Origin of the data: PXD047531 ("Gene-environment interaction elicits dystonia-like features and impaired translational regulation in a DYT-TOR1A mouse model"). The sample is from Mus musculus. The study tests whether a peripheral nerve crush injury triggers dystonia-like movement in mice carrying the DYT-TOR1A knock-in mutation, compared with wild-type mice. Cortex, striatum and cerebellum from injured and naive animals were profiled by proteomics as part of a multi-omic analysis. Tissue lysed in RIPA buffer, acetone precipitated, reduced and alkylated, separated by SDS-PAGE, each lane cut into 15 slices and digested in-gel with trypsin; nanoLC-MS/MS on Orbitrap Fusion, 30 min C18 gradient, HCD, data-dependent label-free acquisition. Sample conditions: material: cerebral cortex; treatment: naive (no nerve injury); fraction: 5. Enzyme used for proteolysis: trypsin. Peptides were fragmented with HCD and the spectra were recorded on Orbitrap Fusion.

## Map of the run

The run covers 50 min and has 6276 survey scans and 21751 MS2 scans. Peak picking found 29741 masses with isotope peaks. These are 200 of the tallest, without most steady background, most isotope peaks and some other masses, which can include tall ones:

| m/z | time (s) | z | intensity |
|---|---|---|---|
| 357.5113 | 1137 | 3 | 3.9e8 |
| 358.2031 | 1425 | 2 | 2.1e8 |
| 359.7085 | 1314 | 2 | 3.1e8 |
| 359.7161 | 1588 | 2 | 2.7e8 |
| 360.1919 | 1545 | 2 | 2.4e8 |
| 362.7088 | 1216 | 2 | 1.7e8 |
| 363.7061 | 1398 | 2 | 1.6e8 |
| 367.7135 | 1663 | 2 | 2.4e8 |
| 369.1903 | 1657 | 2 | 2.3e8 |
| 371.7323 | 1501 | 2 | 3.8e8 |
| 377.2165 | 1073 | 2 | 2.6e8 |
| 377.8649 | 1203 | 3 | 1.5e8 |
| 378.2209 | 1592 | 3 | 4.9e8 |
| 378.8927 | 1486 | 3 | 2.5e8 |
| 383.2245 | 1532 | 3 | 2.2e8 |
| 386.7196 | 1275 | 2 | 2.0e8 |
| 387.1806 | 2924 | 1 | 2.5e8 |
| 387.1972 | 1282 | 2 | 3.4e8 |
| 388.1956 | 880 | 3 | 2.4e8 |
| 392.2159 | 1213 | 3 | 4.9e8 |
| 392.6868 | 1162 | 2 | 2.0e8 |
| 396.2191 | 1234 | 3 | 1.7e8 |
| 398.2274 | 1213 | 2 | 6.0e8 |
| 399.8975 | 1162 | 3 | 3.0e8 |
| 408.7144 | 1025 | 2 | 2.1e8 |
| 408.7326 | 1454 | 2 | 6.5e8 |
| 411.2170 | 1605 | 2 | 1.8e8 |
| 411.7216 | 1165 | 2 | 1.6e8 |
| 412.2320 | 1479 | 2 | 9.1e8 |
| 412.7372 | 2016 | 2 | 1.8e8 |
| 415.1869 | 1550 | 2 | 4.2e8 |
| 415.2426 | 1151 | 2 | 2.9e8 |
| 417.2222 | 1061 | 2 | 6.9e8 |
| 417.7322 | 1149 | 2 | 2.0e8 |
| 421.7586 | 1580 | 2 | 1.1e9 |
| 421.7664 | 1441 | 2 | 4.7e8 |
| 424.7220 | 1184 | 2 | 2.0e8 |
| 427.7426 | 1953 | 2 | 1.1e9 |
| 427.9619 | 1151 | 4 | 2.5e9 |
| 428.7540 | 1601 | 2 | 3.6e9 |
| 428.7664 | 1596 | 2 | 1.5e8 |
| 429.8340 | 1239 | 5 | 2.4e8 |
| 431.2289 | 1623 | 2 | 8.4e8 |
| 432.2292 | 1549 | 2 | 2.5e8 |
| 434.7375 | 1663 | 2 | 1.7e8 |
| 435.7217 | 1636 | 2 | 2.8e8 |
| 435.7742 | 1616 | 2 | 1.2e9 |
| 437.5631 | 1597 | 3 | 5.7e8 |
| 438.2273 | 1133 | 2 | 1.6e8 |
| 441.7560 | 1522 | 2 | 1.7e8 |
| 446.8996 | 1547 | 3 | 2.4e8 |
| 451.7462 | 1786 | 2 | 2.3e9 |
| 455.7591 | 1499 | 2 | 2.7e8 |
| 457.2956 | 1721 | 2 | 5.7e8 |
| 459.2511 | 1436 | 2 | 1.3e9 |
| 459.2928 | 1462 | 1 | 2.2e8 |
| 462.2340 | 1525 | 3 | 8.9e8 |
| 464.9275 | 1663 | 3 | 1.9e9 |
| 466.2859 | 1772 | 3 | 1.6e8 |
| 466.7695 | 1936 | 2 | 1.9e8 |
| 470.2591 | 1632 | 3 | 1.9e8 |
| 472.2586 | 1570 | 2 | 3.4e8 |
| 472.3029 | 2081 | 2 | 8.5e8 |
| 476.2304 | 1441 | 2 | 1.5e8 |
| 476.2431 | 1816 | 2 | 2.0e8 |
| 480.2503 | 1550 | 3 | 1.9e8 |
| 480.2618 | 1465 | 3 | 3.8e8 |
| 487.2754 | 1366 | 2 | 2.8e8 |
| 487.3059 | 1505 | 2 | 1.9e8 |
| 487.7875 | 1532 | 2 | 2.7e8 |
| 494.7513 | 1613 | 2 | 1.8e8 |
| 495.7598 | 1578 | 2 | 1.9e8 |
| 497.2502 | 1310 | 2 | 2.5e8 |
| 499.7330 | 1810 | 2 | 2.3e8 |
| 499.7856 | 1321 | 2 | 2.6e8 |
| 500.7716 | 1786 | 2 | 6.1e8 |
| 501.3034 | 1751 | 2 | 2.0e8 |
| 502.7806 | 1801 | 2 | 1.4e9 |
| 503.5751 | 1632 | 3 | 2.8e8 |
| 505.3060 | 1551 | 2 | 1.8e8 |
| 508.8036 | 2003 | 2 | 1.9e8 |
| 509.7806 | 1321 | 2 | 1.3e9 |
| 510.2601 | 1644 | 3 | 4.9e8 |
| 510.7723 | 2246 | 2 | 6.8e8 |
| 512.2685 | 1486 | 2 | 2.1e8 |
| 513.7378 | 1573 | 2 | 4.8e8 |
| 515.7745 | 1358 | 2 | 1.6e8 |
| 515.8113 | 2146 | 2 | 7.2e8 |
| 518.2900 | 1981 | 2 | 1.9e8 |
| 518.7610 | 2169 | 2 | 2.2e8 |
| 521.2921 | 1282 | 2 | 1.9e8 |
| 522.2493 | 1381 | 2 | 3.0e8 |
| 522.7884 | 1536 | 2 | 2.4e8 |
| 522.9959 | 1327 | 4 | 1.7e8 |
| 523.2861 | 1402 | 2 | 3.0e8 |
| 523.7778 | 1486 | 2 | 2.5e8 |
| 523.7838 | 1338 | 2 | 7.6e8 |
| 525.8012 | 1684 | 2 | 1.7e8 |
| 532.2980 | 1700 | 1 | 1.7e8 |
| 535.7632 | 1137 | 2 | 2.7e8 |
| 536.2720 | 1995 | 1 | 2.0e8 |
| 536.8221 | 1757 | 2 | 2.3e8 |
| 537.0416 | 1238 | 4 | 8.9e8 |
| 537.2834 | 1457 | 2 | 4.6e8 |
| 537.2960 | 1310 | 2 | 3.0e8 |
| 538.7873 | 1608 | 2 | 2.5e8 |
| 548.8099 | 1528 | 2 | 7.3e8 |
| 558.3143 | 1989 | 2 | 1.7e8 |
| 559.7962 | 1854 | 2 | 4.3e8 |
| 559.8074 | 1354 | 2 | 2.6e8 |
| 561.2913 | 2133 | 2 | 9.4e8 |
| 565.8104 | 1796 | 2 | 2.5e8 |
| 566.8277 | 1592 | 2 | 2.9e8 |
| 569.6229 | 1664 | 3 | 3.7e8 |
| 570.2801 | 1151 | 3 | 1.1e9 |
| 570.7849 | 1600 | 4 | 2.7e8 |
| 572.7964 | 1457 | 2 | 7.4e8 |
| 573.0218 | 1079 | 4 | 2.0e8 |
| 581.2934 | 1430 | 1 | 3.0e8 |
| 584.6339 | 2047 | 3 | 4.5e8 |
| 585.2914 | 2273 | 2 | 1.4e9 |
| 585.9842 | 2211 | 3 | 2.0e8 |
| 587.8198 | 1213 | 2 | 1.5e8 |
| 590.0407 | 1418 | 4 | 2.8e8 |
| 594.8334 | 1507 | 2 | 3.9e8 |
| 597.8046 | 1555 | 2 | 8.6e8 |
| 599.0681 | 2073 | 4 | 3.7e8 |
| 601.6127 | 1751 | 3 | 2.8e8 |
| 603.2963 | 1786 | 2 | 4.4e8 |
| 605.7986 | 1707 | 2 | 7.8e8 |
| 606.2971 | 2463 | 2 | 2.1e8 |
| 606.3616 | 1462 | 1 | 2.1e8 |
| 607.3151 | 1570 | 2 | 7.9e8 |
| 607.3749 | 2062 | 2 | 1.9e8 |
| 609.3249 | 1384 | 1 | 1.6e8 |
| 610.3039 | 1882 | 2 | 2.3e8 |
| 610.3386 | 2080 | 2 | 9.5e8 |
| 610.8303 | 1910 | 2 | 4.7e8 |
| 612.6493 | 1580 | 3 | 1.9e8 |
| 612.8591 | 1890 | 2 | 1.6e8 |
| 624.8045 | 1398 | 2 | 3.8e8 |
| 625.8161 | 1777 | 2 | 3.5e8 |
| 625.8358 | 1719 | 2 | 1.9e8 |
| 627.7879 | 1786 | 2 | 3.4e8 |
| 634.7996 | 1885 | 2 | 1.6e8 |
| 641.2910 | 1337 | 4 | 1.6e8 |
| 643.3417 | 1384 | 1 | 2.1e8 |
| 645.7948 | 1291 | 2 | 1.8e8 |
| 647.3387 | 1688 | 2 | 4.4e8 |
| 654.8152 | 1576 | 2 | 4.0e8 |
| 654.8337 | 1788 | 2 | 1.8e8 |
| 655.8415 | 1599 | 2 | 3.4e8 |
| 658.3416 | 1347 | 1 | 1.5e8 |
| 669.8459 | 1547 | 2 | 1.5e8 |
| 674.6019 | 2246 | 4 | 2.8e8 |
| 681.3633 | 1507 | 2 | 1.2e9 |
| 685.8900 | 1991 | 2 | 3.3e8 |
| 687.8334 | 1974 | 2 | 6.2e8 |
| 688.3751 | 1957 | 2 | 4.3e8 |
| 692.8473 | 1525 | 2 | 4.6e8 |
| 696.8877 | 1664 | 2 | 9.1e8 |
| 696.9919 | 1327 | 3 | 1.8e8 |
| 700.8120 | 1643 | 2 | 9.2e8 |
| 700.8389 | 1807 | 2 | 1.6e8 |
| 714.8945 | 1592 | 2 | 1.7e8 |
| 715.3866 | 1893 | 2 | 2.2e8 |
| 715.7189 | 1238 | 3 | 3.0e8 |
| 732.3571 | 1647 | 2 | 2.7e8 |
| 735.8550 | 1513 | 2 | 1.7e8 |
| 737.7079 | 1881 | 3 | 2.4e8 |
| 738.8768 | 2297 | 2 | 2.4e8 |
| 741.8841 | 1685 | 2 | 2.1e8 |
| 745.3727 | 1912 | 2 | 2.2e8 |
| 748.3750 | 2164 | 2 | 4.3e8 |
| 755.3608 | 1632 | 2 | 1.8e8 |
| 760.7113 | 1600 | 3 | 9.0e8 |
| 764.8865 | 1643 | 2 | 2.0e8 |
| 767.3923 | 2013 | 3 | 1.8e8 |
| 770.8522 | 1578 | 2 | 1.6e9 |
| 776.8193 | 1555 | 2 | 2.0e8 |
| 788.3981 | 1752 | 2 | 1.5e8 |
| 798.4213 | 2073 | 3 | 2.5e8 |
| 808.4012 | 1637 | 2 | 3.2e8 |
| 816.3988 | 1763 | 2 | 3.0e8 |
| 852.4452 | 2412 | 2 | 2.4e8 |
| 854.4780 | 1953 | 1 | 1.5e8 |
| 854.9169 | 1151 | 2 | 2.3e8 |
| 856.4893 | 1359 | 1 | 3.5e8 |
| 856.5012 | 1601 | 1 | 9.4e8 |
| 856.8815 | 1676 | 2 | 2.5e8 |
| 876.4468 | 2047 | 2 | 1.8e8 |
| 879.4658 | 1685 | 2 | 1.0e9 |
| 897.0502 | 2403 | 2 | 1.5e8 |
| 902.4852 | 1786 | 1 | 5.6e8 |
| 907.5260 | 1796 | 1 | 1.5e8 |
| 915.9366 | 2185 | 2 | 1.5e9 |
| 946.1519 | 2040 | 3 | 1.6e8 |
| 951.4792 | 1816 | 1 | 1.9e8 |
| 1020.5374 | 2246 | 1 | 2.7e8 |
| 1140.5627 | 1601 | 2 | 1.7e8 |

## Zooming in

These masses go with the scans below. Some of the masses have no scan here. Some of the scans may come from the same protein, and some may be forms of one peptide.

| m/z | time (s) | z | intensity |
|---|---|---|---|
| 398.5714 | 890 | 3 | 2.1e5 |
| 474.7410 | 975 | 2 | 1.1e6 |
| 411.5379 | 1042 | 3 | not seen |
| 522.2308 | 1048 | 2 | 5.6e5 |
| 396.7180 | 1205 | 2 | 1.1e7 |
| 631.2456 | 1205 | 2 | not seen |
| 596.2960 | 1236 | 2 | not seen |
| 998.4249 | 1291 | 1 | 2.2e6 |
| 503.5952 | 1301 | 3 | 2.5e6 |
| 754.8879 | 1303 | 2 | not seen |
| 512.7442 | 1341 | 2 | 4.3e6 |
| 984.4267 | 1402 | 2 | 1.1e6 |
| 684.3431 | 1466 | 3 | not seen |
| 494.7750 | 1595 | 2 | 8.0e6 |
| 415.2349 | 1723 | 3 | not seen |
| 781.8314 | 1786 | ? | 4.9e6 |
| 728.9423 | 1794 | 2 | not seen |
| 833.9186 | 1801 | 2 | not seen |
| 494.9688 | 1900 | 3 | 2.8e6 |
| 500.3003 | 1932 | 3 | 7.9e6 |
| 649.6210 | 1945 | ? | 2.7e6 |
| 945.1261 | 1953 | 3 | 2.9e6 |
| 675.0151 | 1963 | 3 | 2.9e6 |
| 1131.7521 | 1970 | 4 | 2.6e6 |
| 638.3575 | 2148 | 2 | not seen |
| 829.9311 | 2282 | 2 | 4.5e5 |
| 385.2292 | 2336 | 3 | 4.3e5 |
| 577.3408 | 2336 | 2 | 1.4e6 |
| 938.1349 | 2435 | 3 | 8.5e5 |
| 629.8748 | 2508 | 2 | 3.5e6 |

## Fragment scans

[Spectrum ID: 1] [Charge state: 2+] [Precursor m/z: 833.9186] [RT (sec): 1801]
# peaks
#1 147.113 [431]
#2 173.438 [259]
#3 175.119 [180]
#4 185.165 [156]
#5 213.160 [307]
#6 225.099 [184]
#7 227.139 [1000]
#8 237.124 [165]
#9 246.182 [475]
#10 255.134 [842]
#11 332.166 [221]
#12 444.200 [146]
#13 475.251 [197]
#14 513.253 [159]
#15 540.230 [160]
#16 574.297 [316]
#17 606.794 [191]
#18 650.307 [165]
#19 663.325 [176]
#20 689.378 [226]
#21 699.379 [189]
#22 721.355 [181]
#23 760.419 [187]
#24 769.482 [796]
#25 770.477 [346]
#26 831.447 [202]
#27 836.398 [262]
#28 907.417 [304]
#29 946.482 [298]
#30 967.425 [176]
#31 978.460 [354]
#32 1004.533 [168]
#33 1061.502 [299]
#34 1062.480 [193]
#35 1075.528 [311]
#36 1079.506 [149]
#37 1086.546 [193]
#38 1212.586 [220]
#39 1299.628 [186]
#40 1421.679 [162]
Marked peaks: 227.139 -> a2, 255.134 -> b2, 246.182 -> y2, 147.113 -> y1, 978.460 -> b9, 574.297 -> b5-H2O, 1075.528 -> y10, 907.417 -> b8, 1061.502 -> b10-H2O, 946.482 -> y9, 689.378 -> y6, 1212.586 -> y11, 831.447 -> y8, 475.251 -> y4, 606.794 -> y11^2, 760.419 -> y7, 1299.628 -> y12, 225.099 -> int(SH), 721.355 -> b6, 237.124 -> b2-H2O, 650.307 -> y12^2, 1421.679 -> b13, 1079.506 -> b10
Putative peptide: [+26.0157]-DLLSHEDAATLNDVK - 80%; alternatively none of these - 20%
From: Calcium uniporter protein, mitochondrial (Mcu, Q3UMR5), if the peptide is right

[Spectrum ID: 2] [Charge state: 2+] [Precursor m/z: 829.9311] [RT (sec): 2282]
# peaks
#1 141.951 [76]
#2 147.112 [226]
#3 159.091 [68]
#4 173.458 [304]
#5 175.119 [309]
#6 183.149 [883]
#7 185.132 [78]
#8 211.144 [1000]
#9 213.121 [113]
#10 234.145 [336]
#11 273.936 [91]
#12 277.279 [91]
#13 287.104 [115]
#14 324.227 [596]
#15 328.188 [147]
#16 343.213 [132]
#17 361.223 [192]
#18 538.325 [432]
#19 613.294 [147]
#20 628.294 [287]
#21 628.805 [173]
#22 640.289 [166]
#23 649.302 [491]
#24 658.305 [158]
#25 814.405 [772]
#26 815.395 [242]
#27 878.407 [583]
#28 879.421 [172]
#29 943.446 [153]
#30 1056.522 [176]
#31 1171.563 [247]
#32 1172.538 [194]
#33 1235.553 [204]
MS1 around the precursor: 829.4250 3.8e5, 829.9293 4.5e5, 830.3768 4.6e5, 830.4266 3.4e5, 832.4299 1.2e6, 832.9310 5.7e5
Marked peaks: none
Putative peptide: no peptide assigned

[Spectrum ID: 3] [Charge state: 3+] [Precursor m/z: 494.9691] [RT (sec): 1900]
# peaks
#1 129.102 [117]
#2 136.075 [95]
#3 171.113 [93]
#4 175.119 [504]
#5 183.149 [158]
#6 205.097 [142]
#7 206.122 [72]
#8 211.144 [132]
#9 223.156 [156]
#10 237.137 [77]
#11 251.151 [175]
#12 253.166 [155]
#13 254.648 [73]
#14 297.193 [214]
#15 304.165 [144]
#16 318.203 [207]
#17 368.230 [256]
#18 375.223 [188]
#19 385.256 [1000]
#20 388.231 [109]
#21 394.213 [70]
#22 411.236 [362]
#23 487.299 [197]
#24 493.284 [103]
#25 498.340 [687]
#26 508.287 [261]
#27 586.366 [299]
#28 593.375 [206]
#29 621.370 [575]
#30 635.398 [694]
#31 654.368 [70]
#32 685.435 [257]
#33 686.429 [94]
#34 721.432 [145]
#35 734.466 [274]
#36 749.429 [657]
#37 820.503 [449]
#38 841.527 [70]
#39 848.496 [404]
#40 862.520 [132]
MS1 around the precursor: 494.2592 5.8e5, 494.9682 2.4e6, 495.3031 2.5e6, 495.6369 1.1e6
Marked peaks: 385.256 -> y3, 635.398 -> y5, 498.340 -> y4, 749.429 -> b6, 621.370 -> b5, 175.119 -> y1, 820.503 -> a7, 848.496 -> b7, 411.236 -> b3, 734.466 -> y6, 508.287 -> b4, 368.230 -> y3-NH3, 318.203 -> y5^2, 593.375 -> a5, 375.223 -> b6^2, 251.151 -> int(HL), 183.149 -> int(PL-CO), 223.156 -> int(HL-CO), 721.432 -> a6, 211.144 -> int(PL), 862.520 -> y7, 493.284 -> b8^2, 237.137 -> int(VH), 254.648 -> b4^2, 206.122 -> b3^2, 394.213 -> b3-NH3
Putative peptide: [+26.0157]-LRDPLQVHLPLR - 85%; alternatively none of these - 15%
From: Calcium uniporter protein, mitochondrial (Mcu, Q3UMR5)

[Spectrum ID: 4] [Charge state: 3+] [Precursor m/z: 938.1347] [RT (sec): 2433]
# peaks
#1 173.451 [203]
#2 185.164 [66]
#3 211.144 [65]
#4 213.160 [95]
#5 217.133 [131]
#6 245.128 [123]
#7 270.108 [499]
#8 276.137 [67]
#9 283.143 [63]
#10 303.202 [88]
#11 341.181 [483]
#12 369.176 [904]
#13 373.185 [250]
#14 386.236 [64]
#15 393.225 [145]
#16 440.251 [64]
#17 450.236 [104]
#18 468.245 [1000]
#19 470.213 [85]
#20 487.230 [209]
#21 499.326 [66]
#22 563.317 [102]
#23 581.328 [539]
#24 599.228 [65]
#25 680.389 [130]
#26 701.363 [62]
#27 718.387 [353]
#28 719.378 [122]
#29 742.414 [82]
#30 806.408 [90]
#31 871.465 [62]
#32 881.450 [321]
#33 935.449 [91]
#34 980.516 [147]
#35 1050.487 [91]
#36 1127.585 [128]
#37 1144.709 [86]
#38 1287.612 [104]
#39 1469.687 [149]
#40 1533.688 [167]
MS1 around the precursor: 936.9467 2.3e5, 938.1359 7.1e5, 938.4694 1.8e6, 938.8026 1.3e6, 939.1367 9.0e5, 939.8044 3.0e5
Marked peaks: 468.245 -> b5, 369.176 -> b4, 581.328 -> b6, 270.108 -> b3, 341.181 -> a4, 373.185 -> int(PFQ), 487.230 -> int(PFQN), 1533.688 -> y13, 1469.687 -> y13-CH4SO, 217.133 -> int(PF-CO), 680.389 -> b7, 245.128 -> int(PF), 450.236 -> y4, 563.317 -> y5, 213.160 -> int(VL), 935.449 -> y8, 1050.487 -> y9, 806.408 -> y7, 303.202 -> y3, 185.164 -> int(VL-CO), 499.326 -> y5-CH4SO, 211.144 -> int(IP), 599.228 -> int(PEEQD), 440.251 -> a5, 386.236 -> y4-CH4SO, 871.465 -> y8-CH4SO
Putative peptide: [+26.0157]-AGDVVLVIPFQNPEEQDEGWLM[+15.9949]GVK - 90%
From: Myc box-dependent-interacting protein 1 (Bin1, O08539)

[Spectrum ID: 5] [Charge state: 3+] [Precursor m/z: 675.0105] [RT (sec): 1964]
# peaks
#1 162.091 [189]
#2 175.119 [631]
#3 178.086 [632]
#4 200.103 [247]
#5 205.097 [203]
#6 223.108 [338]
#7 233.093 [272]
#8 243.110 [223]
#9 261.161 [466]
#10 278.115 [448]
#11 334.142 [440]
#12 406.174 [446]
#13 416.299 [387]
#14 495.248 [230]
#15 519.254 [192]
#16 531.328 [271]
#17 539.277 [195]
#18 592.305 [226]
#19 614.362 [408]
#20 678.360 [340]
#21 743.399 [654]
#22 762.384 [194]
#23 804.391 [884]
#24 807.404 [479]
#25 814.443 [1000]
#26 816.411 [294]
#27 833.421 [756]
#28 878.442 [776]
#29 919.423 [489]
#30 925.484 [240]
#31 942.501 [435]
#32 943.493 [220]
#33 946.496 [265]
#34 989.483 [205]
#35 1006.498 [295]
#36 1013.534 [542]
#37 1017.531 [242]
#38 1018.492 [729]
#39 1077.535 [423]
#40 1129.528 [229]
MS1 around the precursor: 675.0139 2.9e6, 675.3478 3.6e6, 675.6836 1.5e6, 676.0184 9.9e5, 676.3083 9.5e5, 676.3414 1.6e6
Marked peaks: 814.443 -> y7-CH4SO, 878.442 -> y7, 833.421 -> b7, 175.119 -> y1, 1013.534 -> y9-CH4SO, 807.404 -> y6, 278.115 -> b2, 406.174 -> b3, 942.501 -> y8-CH4SO, 1077.535 -> y9, 614.362 -> y5-CH4SO, 416.299 -> y3, 678.360 -> y5, 1006.498 -> y8, 531.328 -> y4, 946.496 -> b8, 200.103 -> int(AQ), 1017.531 -> b9, 495.248 -> y8-NH3^2, 243.110 -> int(NQ), 989.483 -> y8-NH3, 539.277 -> y9^2, 762.384 -> b6, 519.254 -> b4
Putative peptide: YNQLKDAIAQAEM[+15.9949]DLKR - 90%
From: Calcium uniporter protein, mitochondrial (Mcu, Q3UMR5)

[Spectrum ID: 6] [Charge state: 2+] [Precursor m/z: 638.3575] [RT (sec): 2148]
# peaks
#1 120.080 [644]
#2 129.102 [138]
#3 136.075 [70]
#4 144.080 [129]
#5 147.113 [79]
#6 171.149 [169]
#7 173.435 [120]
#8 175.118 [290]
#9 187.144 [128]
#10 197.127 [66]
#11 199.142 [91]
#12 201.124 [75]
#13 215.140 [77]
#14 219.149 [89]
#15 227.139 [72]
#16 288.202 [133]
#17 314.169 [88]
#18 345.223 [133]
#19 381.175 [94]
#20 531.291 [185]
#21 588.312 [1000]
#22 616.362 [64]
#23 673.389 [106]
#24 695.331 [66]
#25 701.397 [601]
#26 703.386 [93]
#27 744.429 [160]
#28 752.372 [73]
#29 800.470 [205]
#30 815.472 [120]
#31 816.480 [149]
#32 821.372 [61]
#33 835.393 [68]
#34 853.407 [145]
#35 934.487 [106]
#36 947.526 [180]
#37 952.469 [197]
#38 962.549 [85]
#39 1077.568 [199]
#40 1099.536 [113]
Marked peaks: 120.080 -> immonium F, 175.118 -> y1, 1077.568 -> y10, 171.149 -> a2, 744.429 -> y7, 288.202 -> y2, 815.472 -> y8, 673.389 -> y6, 199.142 -> b2, 314.169 -> b3, 962.549 -> y9
Putative peptide: VVDFAASLANLR - 99%
From: AN1-type zinc finger protein 1 (Zfand1, Q8BFR6)

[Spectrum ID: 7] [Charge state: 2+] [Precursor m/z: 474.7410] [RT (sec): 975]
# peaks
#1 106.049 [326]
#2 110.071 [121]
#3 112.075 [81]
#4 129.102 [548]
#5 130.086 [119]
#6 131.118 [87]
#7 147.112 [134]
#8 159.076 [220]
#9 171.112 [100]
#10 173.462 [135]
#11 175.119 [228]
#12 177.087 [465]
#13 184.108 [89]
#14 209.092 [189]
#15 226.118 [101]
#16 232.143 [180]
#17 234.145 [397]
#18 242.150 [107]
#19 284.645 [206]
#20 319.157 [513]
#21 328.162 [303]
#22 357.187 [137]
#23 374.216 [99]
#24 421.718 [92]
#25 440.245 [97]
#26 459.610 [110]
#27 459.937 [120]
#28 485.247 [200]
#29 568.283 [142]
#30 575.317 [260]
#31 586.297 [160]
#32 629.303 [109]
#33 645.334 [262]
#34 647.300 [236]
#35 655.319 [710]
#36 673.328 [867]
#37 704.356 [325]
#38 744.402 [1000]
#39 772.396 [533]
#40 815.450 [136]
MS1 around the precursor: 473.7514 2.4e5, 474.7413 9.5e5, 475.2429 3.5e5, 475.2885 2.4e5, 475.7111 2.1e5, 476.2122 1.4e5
Marked peaks: 744.402 -> a7, 673.328 -> b6, 655.319 -> b6-H2O, 772.396 -> b7, 177.087 -> y2, 106.049 -> y1, 328.162 -> b6-H2O^2, 645.334 -> a6, 159.076 -> y2-H2O, 284.645 -> b5-H2O^2, 485.247 -> b4, 586.297 -> b5, 568.283 -> b5-H2O, 357.187 -> b3, 171.112 -> int(VA)
Putative peptide: RAEQTSVAS - 99%
From: Large ribosomal subunit protein mL44 (Mrpl44, Q9CY73)

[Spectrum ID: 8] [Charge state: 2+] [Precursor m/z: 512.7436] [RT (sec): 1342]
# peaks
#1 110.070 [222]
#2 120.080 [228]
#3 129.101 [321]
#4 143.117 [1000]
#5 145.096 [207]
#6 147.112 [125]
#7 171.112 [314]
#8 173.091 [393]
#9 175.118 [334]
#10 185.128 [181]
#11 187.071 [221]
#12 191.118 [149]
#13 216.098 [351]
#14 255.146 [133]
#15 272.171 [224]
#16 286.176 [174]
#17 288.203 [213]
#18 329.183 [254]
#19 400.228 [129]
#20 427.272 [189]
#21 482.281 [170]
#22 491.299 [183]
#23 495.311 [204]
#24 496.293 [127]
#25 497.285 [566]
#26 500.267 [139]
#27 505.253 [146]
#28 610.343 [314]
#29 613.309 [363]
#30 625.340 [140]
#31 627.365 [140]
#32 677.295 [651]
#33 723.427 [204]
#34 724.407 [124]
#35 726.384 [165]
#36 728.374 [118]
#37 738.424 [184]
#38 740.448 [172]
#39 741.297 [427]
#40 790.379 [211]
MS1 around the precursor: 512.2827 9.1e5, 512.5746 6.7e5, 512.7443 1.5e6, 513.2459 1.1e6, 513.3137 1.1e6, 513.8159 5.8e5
Marked peaks: 143.117 -> a2, 677.295 -> y6-CH4SO, 741.297 -> y6, 129.101 -> y1-H2O, 171.112 -> b2, 790.379 -> y7-CH4SO, 147.112 -> y1
Putative peptide: GIIGDM[+15.9949]M[+15.9949]QK - 90%
From: CUE domain-containing protein 2 (Cuedc2, Q9CXX9)

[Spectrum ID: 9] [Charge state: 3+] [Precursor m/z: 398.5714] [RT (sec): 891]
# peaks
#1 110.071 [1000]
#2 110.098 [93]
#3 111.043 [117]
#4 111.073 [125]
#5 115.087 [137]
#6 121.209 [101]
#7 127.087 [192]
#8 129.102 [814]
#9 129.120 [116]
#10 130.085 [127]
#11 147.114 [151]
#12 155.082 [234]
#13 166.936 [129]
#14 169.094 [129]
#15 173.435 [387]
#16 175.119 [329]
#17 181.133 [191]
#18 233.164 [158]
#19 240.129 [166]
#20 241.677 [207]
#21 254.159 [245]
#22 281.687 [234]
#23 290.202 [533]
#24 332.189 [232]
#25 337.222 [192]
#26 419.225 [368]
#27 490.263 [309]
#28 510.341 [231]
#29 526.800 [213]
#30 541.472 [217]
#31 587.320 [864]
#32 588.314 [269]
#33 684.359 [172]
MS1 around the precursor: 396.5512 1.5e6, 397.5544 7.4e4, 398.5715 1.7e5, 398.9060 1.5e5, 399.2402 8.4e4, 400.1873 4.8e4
Marked peaks: 587.320 -> y6, 129.102 -> b2^2, 419.225 -> y4, 490.263 -> y5, 332.189 -> y3, 510.341 -> b5, 684.359 -> y7, 147.114 -> y1, 130.085 -> y1-NH3
Putative peptide: KKGPVPPASGQK - 99%
From: Tubulin polyglutamylase complex subunit 2 (Tpgs2, Q66JT5)

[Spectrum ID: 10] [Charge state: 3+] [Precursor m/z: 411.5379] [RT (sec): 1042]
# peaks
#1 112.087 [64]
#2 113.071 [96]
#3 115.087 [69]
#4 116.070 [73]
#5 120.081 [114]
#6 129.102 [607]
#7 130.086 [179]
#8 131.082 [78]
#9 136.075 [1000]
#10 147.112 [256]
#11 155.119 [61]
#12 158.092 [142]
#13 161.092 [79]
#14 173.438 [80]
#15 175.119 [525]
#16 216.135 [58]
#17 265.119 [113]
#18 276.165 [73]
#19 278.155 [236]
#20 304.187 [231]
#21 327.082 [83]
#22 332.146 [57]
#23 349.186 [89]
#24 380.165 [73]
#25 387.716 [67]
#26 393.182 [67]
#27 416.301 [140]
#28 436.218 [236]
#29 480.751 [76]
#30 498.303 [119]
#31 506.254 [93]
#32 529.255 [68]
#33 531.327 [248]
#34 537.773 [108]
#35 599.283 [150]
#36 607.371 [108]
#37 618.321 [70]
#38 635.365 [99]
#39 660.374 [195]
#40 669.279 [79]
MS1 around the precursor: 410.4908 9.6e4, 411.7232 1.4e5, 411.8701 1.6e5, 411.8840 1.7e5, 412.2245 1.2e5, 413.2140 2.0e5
Marked peaks: 175.119 -> y1, 436.218 -> y7-H2O^2, 158.092 -> y1-NH3, 537.773 -> y9^2, 131.082 -> a2, 480.751 -> y8^2, 276.165 -> y2, 618.321 -> y5, 529.255 -> y9-NH3^2, 387.716 -> y6^2, 112.087 -> immonium R-NH3
Putative peptide: GTNADRDNLTR - 99%
From: Caspase-6 (Casp6, O08738)

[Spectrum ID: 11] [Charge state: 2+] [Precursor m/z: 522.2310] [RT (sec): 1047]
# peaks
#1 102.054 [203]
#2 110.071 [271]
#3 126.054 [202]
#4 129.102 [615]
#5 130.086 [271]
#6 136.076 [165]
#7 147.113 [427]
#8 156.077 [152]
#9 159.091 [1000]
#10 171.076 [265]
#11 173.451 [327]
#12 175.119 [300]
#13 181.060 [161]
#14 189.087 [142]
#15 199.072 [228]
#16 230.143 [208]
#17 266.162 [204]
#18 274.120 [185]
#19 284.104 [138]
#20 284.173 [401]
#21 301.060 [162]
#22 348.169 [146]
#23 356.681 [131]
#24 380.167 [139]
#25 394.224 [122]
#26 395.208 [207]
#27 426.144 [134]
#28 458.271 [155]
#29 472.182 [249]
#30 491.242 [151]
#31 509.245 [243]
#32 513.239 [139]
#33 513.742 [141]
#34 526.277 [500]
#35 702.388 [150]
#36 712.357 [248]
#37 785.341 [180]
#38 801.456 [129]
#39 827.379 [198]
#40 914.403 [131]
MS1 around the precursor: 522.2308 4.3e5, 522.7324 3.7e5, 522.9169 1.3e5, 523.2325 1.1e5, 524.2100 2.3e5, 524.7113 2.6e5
Marked peaks: 159.091 -> immonium W, 129.102 -> y1-H2O, 526.277 -> y4, 147.113 -> y1, 284.173 -> y2, 130.086 -> y1-NH3, 110.071 -> immonium H, 712.357 -> y5, 509.245 -> y4-NH3, 199.072 -> b2-H2O, 395.208 -> y3-NH3, 266.162 -> y2-H2O, 102.054 -> a1, 827.379 -> y6, 348.169 -> y5-NH3^2, 189.087 -> a2, 380.167 -> int(NQH), 356.681 -> y5^2, 914.403 -> y7, 394.224 -> y3-H2O
Putative peptide: ESDWNQHK - 99%
From: Myc box-dependent-interacting protein 1 (Bin1, O08539)

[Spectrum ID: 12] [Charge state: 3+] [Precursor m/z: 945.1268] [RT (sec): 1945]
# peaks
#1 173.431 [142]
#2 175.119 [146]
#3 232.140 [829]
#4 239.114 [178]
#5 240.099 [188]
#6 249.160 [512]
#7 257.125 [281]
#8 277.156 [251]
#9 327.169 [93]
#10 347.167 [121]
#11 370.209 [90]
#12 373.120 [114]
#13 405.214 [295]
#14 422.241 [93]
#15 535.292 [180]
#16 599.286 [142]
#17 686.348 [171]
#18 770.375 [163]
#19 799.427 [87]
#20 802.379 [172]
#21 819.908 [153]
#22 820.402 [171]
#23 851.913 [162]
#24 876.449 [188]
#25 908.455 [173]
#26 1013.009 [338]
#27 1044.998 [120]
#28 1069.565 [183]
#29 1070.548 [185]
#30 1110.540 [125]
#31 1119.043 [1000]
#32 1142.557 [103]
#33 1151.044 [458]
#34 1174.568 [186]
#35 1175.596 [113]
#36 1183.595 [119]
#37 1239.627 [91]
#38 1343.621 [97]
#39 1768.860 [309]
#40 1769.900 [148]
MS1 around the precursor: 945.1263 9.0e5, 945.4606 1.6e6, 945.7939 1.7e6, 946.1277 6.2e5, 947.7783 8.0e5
Marked peaks: 232.140 -> y2, 249.160 -> a2, 1151.044 -> y20^2, 405.214 -> b3, 257.125 -> int(QQ), 277.156 -> b2, 1069.565 -> y9, 535.292 -> y9^2, 908.455 -> y16^2, 802.379 -> y14^2, 686.348 -> y6, 770.375 -> y14-CH4SO^2, 851.913 -> y15^2, 819.908 -> y15-CH4SO^2, 175.119 -> y1, 599.286 -> int(PDC[+57.0215]LL), 347.167 -> y3, 373.120 -> int(PDC[+57.0215]), 370.209 -> int(LQQ), 799.427 -> y7
Putative peptide: YLQQPDC[+57.0215]LLVGTNM[+15.9949]DNRLPLEN[+0.9840]GR - 99%
From: Glycerol-3-phosphate phosphatase (Pgp, Q8CHP8)

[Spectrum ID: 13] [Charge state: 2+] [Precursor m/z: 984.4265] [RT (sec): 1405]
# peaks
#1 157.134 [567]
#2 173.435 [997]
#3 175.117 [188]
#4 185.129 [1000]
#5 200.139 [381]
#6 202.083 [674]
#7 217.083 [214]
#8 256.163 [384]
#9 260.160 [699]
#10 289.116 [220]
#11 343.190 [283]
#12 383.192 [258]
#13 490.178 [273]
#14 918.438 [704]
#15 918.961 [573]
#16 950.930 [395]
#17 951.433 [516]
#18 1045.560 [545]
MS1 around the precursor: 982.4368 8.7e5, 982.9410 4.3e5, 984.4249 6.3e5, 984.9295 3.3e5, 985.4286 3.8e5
Marked peaks: none
Putative peptide: unknown

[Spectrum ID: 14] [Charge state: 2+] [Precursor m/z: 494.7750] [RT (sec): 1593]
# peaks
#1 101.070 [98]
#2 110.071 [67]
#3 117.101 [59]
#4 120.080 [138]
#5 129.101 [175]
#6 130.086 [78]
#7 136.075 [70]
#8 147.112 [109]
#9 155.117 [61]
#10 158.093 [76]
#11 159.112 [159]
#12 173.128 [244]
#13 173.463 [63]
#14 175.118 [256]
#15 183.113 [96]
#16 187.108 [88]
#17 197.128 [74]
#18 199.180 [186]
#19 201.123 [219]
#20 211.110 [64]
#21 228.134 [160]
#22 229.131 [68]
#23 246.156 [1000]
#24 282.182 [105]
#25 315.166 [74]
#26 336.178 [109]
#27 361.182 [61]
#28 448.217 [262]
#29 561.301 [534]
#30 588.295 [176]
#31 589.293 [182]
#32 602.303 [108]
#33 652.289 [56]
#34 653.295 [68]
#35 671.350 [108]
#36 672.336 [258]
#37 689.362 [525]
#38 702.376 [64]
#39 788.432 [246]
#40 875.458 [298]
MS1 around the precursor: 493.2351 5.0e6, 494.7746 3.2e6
Marked peaks: 246.156 -> y2, 561.301 -> y5, 689.362 -> y6, 875.458 -> y8, 448.217 -> y4, 672.336 -> y6-NH3, 175.118 -> y1, 788.432 -> y7, 173.128 -> a2, 201.123 -> b2, 228.134 -> int(VQ), 159.112 -> int(SV-CO), 336.178 -> y6-H2O^2, 671.350 -> y6-H2O, 282.182 -> b3-H2O, 101.070 -> immonium Q, 183.113 -> b2-H2O, 187.108 -> int(SV), 158.093 -> y1-NH3, 315.166 -> int(SVQ), 229.131 -> y2-NH3, 361.182 -> y3
Putative peptide: LSVQLSDAR - 99%
From: CUE domain-containing protein 2 (Cuedc2, Q9CXX9)

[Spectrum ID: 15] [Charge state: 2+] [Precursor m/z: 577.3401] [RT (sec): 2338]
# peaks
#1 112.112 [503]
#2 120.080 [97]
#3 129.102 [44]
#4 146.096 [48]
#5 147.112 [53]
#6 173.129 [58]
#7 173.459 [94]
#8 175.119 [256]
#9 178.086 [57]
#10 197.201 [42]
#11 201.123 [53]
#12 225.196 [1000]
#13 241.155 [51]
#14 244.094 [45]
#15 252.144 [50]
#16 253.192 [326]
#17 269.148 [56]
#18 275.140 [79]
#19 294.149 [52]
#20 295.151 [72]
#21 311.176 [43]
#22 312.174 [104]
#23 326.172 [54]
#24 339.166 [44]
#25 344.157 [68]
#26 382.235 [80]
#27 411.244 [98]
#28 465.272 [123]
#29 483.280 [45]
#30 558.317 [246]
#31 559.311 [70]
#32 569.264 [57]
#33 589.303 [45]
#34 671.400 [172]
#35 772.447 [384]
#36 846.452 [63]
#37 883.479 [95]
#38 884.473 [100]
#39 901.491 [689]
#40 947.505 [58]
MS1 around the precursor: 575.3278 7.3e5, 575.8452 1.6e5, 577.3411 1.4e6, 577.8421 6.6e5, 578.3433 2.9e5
Marked peaks: 225.196 -> a2, 901.491 -> y7, 112.112 -> a1, 772.447 -> y6, 253.192 -> b2, 175.119 -> y1, 558.317 -> y4, 671.400 -> y5, 465.272 -> b4-H2O, 312.174 -> y2, 884.473 -> y7-NH3, 411.244 -> y3, 120.080 -> immonium F, 883.479 -> y7-H2O, 382.235 -> b3, 295.151 -> y2-NH3, 483.280 -> b4
Putative peptide: [+26.0157]-LLETLFVHR - 85%; alternatively none of these - 15%
From: Very-long-chain enoyl-CoA reductase (Tecr, Q9CY27)

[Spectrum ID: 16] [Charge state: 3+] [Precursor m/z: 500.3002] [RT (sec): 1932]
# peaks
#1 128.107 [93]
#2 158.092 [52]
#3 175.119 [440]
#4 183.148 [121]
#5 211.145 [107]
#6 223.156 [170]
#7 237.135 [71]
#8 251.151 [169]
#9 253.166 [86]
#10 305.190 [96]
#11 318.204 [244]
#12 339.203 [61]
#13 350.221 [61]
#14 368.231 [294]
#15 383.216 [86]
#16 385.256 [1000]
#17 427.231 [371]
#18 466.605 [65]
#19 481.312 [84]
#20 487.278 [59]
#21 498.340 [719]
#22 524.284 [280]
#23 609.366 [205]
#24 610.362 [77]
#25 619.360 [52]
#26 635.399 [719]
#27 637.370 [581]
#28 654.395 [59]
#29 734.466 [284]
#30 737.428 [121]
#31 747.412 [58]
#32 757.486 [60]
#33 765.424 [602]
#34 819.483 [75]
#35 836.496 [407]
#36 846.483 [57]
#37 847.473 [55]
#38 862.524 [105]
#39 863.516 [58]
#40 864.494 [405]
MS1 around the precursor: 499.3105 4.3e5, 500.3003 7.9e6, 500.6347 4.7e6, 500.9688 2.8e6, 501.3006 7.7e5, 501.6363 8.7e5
Relative to scan 3, the neutral mass is about 15.99 Da heavier. The peaks in common include scan 3's y1, y3, y4, y5, y5^2, y6 and y7. Moved by the same mass, divided by the ion's charge: that scan's b3 to 427.231, b4 to 524.284, b5 to 637.370, b6 to 765.424, b6^2 to 383.216.
Marked peaks: 385.256 -> y3, 498.340 -> y4, 635.399 -> y5, 765.424 -> b6, 637.370 -> b5, 175.119 -> y1, 836.496 -> a7, 864.494 -> b7, 427.231 -> b3, 368.231 -> y3-NH3, 734.466 -> y6, 524.284 -> b4, 318.204 -> y5^2, 223.156 -> int(HL-CO), 251.151 -> int(HL), 737.428 -> a6, 183.148 -> int(PL-CO), 211.145 -> int(PL), 862.524 -> y7, 128.107 -> a1, 383.216 -> b6^2, 481.312 -> y4-NH3, 237.135 -> int(VH), 339.203 -> int(PLQ), 350.221 -> int(VHL), 747.412 -> b6-H2O, 846.483 -> b7-H2O, 847.473 -> b7-NH3, 619.360 -> b5-H2O, 158.092 -> y1-NH3
Putative peptide: [+42.0106]-LRDPLQVHLPLR - 85%; alternatively none of these - 15%
From: Calcium uniporter protein, mitochondrial (Mcu, Q3UMR5)

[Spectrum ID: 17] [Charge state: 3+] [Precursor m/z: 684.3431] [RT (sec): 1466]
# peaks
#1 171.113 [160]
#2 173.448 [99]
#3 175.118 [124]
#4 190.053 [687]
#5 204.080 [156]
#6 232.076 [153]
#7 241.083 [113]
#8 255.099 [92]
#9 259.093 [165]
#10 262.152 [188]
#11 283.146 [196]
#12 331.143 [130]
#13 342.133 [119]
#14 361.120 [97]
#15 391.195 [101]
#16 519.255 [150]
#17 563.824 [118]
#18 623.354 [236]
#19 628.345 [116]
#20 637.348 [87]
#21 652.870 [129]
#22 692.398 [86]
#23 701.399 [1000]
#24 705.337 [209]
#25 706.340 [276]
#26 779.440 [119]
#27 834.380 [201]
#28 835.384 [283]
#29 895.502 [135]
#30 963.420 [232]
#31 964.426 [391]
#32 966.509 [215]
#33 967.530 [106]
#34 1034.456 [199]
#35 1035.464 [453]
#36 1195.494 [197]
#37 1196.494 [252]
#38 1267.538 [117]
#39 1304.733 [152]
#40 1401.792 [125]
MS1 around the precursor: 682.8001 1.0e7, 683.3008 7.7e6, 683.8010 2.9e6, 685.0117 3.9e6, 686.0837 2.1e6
Marked peaks: 701.399 -> y13^2, 190.053 -> b1, 623.354 -> y5, 1304.733 -> y12, 895.502 -> y8, 652.870 -> y12^2, 1401.792 -> y13, 255.099 -> b2-CH4SO, 692.398 -> y13-H2O^2
Putative peptide: [+42.0106]-M[+15.9949]EETTPPLQAGSKPHLEK - 90%
From: Tubulin polyglutamylase complex subunit 2 (Tpgs2, Q66JT5)
Further peaks fit a co-eluting peptide: VAC[+57.0215]AEEWQESR, charge 2, m/z 682.80; its peaks: 171.113 -> b2, 175.118 -> y1, 262.152 -> y2, 331.143 -> b3, 391.195 -> y3, 519.255 -> y4, 705.337 -> y5, 834.380 -> y6, 963.420 -> y7, 1034.456 -> y8

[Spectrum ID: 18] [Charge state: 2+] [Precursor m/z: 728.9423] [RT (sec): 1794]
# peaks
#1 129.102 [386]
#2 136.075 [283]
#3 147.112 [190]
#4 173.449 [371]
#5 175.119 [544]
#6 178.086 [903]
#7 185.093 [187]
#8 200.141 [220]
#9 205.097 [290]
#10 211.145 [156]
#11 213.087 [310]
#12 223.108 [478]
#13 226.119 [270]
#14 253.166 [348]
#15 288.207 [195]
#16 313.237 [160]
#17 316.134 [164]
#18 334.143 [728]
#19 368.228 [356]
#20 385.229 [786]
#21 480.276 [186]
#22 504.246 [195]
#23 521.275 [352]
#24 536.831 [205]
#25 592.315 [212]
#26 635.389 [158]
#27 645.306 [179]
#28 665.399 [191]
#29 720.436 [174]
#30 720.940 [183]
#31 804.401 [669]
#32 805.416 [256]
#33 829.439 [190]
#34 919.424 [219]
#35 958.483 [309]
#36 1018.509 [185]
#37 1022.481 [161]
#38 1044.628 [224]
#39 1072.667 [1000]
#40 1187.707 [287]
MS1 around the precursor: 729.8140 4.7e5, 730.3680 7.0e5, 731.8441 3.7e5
Against scan 3, this peptide measures about 26.02 Da lighter. The peaks in common include that scan's y1 and y5. Moved by the same mass, divided by the ion's charge: scan 3's b8^2 to 480.276.
Marked peaks: 1072.667 -> y9, 175.119 -> y1, 368.228 -> y3-NH3, 253.166 -> b2-NH3, 1187.707 -> y10, 536.831 -> y9^2, 288.207 -> y2, 480.276 -> b8^2, 720.940 -> parent-NH3^2 13C, 720.436 -> parent-NH3^2, 635.389 -> y5
Putative peptide: LRDPLQVHLPLR - 99%
From: Calcium uniporter protein, mitochondrial (Mcu, Q3UMR5)

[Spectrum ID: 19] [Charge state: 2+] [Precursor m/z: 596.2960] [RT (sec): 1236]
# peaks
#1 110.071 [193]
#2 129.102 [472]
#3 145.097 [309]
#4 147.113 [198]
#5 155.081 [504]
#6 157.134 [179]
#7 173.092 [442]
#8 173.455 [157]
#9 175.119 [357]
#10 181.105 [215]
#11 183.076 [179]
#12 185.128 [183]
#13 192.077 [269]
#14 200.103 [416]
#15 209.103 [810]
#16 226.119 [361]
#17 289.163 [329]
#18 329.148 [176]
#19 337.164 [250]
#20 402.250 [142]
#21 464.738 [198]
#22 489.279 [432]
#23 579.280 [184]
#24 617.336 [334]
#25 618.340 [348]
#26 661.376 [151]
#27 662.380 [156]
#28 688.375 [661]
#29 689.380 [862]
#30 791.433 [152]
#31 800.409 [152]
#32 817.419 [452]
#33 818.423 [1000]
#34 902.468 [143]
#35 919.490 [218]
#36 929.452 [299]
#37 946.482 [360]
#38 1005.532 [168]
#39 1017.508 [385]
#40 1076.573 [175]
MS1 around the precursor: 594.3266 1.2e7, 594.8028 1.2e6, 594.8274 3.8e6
Marked peaks: 209.103 -> b2, 129.102 -> y1-H2O, 337.164 -> b3, 919.490 -> y8-CH4SO, 181.105 -> a2, 147.113 -> y1, 110.071 -> immonium H, 579.280 -> y5-CH4SO, 791.433 -> y7-CH4SO
Putative peptide: AHQLVM[+15.9949]EGYK - 90%
From: Serine/threonine-protein phosphatase 4 catalytic subunit (Ppp4c, P97470)
Further peaks fit a co-eluting peptide: ATAQEAQSLGGR, charge 2, m/z 594.80; its peaks: 173.092 -> b2, 175.119 -> y1, 289.163 -> y3, 489.279 -> y5, 617.336 -> y6, 688.375 -> y7, 817.419 -> y8

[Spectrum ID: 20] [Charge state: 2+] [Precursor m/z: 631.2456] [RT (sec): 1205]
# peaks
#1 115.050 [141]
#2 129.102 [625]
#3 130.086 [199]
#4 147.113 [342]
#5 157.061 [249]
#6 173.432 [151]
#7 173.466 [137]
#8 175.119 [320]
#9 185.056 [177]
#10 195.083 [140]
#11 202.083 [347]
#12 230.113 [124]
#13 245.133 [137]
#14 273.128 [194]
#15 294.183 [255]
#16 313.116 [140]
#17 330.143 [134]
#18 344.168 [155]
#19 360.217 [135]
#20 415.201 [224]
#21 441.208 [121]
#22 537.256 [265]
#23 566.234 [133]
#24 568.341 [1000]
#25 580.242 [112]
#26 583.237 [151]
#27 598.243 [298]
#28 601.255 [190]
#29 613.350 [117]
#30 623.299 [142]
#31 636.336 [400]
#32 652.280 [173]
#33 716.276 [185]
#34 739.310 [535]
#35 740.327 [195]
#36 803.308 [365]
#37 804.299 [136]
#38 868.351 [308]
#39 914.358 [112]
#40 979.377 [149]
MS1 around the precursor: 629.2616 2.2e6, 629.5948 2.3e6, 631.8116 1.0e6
Marked peaks: 129.102 -> y1-H2O, 739.310 -> y6-CH4SO, 803.308 -> y6, 202.083 -> b2, 147.113 -> y1, 868.351 -> y7-CH4SO, 294.183 -> y2, 130.086 -> y1-NH3, 601.255 -> y4, 716.276 -> y5, 185.056 -> b2-NH3, 652.280 -> y5-CH4SO, 583.237 -> y4-H2O, 313.116 -> b3-NH3, 330.143 -> b3, 441.208 -> y3
Putative peptide: SNQESDC[+57.0215]M[+15.9949]FK - 99%
From: Glycerol-3-phosphate phosphatase (Pgp, Q8CHP8)

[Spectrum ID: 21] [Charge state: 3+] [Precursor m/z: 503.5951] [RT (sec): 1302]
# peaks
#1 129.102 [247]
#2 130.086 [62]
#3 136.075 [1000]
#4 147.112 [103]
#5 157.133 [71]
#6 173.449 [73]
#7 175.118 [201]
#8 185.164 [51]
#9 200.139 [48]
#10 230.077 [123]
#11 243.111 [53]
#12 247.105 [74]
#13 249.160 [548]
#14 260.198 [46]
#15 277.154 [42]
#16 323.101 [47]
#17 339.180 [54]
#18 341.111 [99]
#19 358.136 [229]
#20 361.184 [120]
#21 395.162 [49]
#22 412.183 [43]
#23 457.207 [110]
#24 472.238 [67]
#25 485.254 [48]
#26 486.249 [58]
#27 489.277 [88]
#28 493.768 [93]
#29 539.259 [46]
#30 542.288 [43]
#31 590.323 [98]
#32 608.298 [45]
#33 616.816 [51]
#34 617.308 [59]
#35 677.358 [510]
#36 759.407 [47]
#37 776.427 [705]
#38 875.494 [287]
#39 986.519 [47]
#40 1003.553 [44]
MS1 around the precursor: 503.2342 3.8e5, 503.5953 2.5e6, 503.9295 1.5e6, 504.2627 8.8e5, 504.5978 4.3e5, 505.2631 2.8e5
Marked peaks: 136.075 -> immonium Y, 776.427 -> y7, 249.160 -> a2, 677.358 -> y6, 875.494 -> y8, 358.136 -> int(DNQ), 175.118 -> y1, 230.077 -> int(DN), 361.184 -> y3, 457.207 -> int(DNQV), 590.323 -> y5, 493.768 -> y9-NH3^2, 489.277 -> y4, 339.180 -> y6^2, 616.816 -> y11^2, 986.519 -> y9-NH3, 759.407 -> y7-NH3, 608.298 -> y11-NH3^2, 1003.553 -> y9, 277.154 -> b2
Putative peptide: YIDNQVVSTKGER - 99%
From: CUE domain-containing protein 2 (Cuedc2, Q9CXX9)

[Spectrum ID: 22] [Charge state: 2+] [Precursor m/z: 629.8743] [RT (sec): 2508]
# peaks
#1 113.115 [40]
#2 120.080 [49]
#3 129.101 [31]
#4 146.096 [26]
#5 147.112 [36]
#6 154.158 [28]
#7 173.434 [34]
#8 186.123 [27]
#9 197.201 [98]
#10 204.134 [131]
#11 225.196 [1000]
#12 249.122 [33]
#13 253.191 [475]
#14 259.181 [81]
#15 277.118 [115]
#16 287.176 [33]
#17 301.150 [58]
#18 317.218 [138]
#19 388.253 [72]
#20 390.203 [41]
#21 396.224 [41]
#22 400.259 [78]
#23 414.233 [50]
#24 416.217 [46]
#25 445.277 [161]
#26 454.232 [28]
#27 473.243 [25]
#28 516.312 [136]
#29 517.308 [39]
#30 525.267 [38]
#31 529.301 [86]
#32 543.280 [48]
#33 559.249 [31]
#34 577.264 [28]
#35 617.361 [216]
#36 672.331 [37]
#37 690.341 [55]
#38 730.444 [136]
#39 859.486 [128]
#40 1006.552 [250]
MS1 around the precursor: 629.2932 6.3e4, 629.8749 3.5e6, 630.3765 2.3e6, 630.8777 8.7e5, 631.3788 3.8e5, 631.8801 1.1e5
Marked peaks: 225.196 -> a2, 253.191 -> b2, 1006.552 -> y10, 617.361 -> y7, 445.277 -> y5, 317.218 -> y3, 516.312 -> y6, 730.444 -> y8, 204.134 -> y2, 859.486 -> y9, 277.118 -> int(FE), 529.301 -> b4, 400.259 -> b3, 388.253 -> y4, 301.150 -> int(TAGA), 120.080 -> immonium F, 390.203 -> int(LFE), 147.112 -> y1, 249.122 -> int(FE-CO), 129.101 -> y1-H2O, 186.123 -> y2-H2O
Putative peptide: [+26.0157]-ILFEITAGALGK - 80%; alternatively none of these - 20%
From: Charged multivesicular body protein 3 (Chmp3, Q9CQ10), if the peptide is right

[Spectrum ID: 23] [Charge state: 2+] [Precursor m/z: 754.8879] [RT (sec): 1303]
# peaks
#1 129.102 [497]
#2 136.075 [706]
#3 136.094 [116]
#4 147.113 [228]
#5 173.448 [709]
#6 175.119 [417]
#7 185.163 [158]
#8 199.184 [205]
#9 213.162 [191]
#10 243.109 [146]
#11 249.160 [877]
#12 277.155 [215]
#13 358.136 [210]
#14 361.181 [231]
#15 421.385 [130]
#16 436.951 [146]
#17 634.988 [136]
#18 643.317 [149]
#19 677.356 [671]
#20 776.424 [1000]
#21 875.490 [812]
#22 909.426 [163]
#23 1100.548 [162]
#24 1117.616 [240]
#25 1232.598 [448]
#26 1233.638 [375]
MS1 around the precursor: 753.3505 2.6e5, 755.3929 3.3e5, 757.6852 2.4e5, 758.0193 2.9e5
Same neutral mass as scan 21, at another charge and at about the same time. Recurring here: scan 21's b2, y1, y3, y6, y7 and y8.
Marked peaks: 776.424 -> y7, 249.160 -> a2, 875.490 -> y8, 136.075 -> immonium Y, 677.356 -> y6, 175.119 -> y1, 361.181 -> y3, 277.155 -> b2, 358.136 -> int(DNQ), 1100.548 -> y10-NH3, 243.109 -> int(NQ)
Putative peptide: YIDNQVVSTKGER - 99%
From: CUE domain-containing protein 2 (Cuedc2, Q9CXX9)

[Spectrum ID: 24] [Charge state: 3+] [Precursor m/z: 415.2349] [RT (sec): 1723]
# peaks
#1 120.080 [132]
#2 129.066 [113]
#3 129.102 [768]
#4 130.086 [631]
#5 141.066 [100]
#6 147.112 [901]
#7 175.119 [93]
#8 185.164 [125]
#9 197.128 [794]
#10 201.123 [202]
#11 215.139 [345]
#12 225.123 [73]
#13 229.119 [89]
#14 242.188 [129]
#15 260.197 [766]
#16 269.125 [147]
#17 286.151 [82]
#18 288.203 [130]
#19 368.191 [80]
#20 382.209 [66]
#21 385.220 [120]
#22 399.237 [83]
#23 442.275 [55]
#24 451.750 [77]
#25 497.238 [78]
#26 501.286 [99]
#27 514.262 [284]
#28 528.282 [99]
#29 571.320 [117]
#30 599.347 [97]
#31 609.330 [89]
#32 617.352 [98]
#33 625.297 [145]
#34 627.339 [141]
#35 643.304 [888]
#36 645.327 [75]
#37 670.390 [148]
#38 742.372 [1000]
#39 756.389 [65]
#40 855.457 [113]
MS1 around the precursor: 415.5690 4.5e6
Marked peaks: 147.112 -> y1, 129.102 -> y1-H2O, 260.197 -> y2, 130.086 -> y1-NH3, 215.139 -> a2, 514.262 -> int(RLED), 627.339 -> b5, 242.188 -> y2-H2O, 385.220 -> int(VER), 501.286 -> y8^2, 617.352 -> y5, 599.347 -> y5-H2O, 609.330 -> b5-H2O, 399.237 -> int(ERL), 451.750 -> y7^2, 225.123 -> b2-H2O
Putative peptide: ELVERLEDLK - 99%
From: Calcium uniporter protein, mitochondrial (Mcu, Q3UMR5)

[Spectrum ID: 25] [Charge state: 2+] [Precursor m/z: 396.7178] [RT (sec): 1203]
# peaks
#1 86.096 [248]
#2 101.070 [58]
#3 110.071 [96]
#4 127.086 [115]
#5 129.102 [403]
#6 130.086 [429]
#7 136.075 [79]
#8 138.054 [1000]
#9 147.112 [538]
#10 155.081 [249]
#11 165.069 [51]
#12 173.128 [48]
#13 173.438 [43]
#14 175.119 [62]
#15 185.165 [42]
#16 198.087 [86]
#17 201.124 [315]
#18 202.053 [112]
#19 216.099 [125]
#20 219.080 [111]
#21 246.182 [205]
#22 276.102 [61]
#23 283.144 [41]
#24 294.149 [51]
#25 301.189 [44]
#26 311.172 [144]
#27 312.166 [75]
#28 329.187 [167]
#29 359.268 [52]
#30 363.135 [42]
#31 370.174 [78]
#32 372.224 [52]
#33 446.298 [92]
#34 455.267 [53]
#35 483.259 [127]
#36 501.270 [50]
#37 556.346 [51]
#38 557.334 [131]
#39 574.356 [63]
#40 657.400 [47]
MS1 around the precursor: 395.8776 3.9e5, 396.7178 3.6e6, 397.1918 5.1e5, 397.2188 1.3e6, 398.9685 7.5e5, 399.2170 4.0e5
Marked peaks: 147.112 -> y1, 130.086 -> y1-NH3, 129.102 -> y1-H2O, 155.081 -> b2-CH4SO, 86.096 -> immonium L/I, 246.182 -> y2, 557.334 -> y5-NH3, 483.259 -> b5-CH4SO, 219.080 -> b2, 446.298 -> y4, 370.174 -> b4-CH4SO, 574.356 -> y5, 101.070 -> immonium Q, 359.268 -> y3, 556.346 -> y5-H2O, 363.135 -> int(M[+15.9949]QS)
Putative peptide: AM[+15.9949]QSLVK - 99%
From: Charged multivesicular body protein 3 (Chmp3, Q9CQ10)

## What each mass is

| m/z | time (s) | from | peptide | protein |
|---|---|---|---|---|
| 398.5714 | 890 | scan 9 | KKGPVPPASGQK | Tpgs2 |
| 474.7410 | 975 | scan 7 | RAEQTSVAS | Mrpl44 |
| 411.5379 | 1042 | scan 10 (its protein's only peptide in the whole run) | GTNADRDNLTR | Casp6 (rests on one peptide) |
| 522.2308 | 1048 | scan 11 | ESDWNQHK | Bin1 |
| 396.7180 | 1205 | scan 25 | AM[+15.9949]QSLVK | Chmp3 |
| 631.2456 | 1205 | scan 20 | SNQESDC[+57.0215]M[+15.9949]FK | Pgp |
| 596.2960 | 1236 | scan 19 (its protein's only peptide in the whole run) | AHQLVM[+15.9949]EGYK | Ppp4c (rests on one peptide) |
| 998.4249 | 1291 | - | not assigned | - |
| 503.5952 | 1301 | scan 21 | YIDNQVVSTKGER | Cuedc2 |
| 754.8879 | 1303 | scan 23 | YIDNQVVSTKGER | Cuedc2 |
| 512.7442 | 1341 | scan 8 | GIIGDM[+15.9949]M[+15.9949]QK | Cuedc2 |
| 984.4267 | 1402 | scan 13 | not assigned | - |
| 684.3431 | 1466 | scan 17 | [+42.0106]-M[+15.9949]EETTPPLQAGSKPHLEK | Tpgs2 |
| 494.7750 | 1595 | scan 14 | LSVQLSDAR | Cuedc2 |
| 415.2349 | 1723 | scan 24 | ELVERLEDLK | Mcu |
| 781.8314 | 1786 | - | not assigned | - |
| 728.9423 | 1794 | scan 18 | LRDPLQVHLPLR | Mcu |
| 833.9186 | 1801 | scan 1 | [+26.0157]-DLLSHEDAATLNDVK (uncertain) | Mcu, if the peptide is right |
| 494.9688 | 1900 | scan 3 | [+26.0157]-LRDPLQVHLPLR | Mcu |
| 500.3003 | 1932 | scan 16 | [+42.0106]-LRDPLQVHLPLR | Mcu |
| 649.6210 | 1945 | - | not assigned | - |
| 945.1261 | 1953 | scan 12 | YLQQPDC[+57.0215]LLVGTNM[+15.9949]DNRLPLEN[+0.9840]GR | Pgp |
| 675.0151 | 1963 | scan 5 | YNQLKDAIAQAEM[+15.9949]DLKR | Mcu |
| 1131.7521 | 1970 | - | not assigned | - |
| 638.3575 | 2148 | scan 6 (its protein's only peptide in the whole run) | VVDFAASLANLR | Zfand1 (rests on one peptide) |
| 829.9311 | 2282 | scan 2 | not assigned | - |
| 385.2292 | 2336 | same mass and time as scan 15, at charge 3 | [+26.0157]-LLETLFVHR | Tecr |
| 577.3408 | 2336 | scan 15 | [+26.0157]-LLETLFVHR | Tecr |
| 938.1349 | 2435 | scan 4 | [+26.0157]-AGDVVLVIPFQNPEEQDEGWLM[+15.9949]GVK | Bin1 |
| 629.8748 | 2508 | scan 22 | [+26.0157]-ILFEITAGALGK (uncertain) | Chmp3, if the peptide is right |

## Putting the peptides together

- Scans 3, 5, 16, 18 and 24: 3 peptides of Calcium uniporter protein, mitochondrial (Mcu, Q3UMR5). These scans cover residues 201-210 and 316-344 of its 350 residues. Scan 1 may belong here too.
- Scans 4 and 11: 2 peptides of Myc box-dependent-interacting protein 1 (Bin1, O08539). These scans cover residues 538-570 of its 588 residues.
- Scans 8, 14, 21 and 23: 3 peptides of CUE domain-containing protein 2 (Cuedc2, Q9CXX9). These scans cover residues 74-91 and 244-256 of its 284 residues.
- Scans 9 and 17: 2 peptides of Tubulin polyglutamylase complex subunit 2 (Tpgs2, Q66JT5). These scans cover residues 1-18 and 263-274 of its 296 residues.
- Scans 12 and 20: 2 peptides of Glycerol-3-phosphate phosphatase (Pgp, Q8CHP8). These scans cover residues 187-210 and 291-300 of its 321 residues.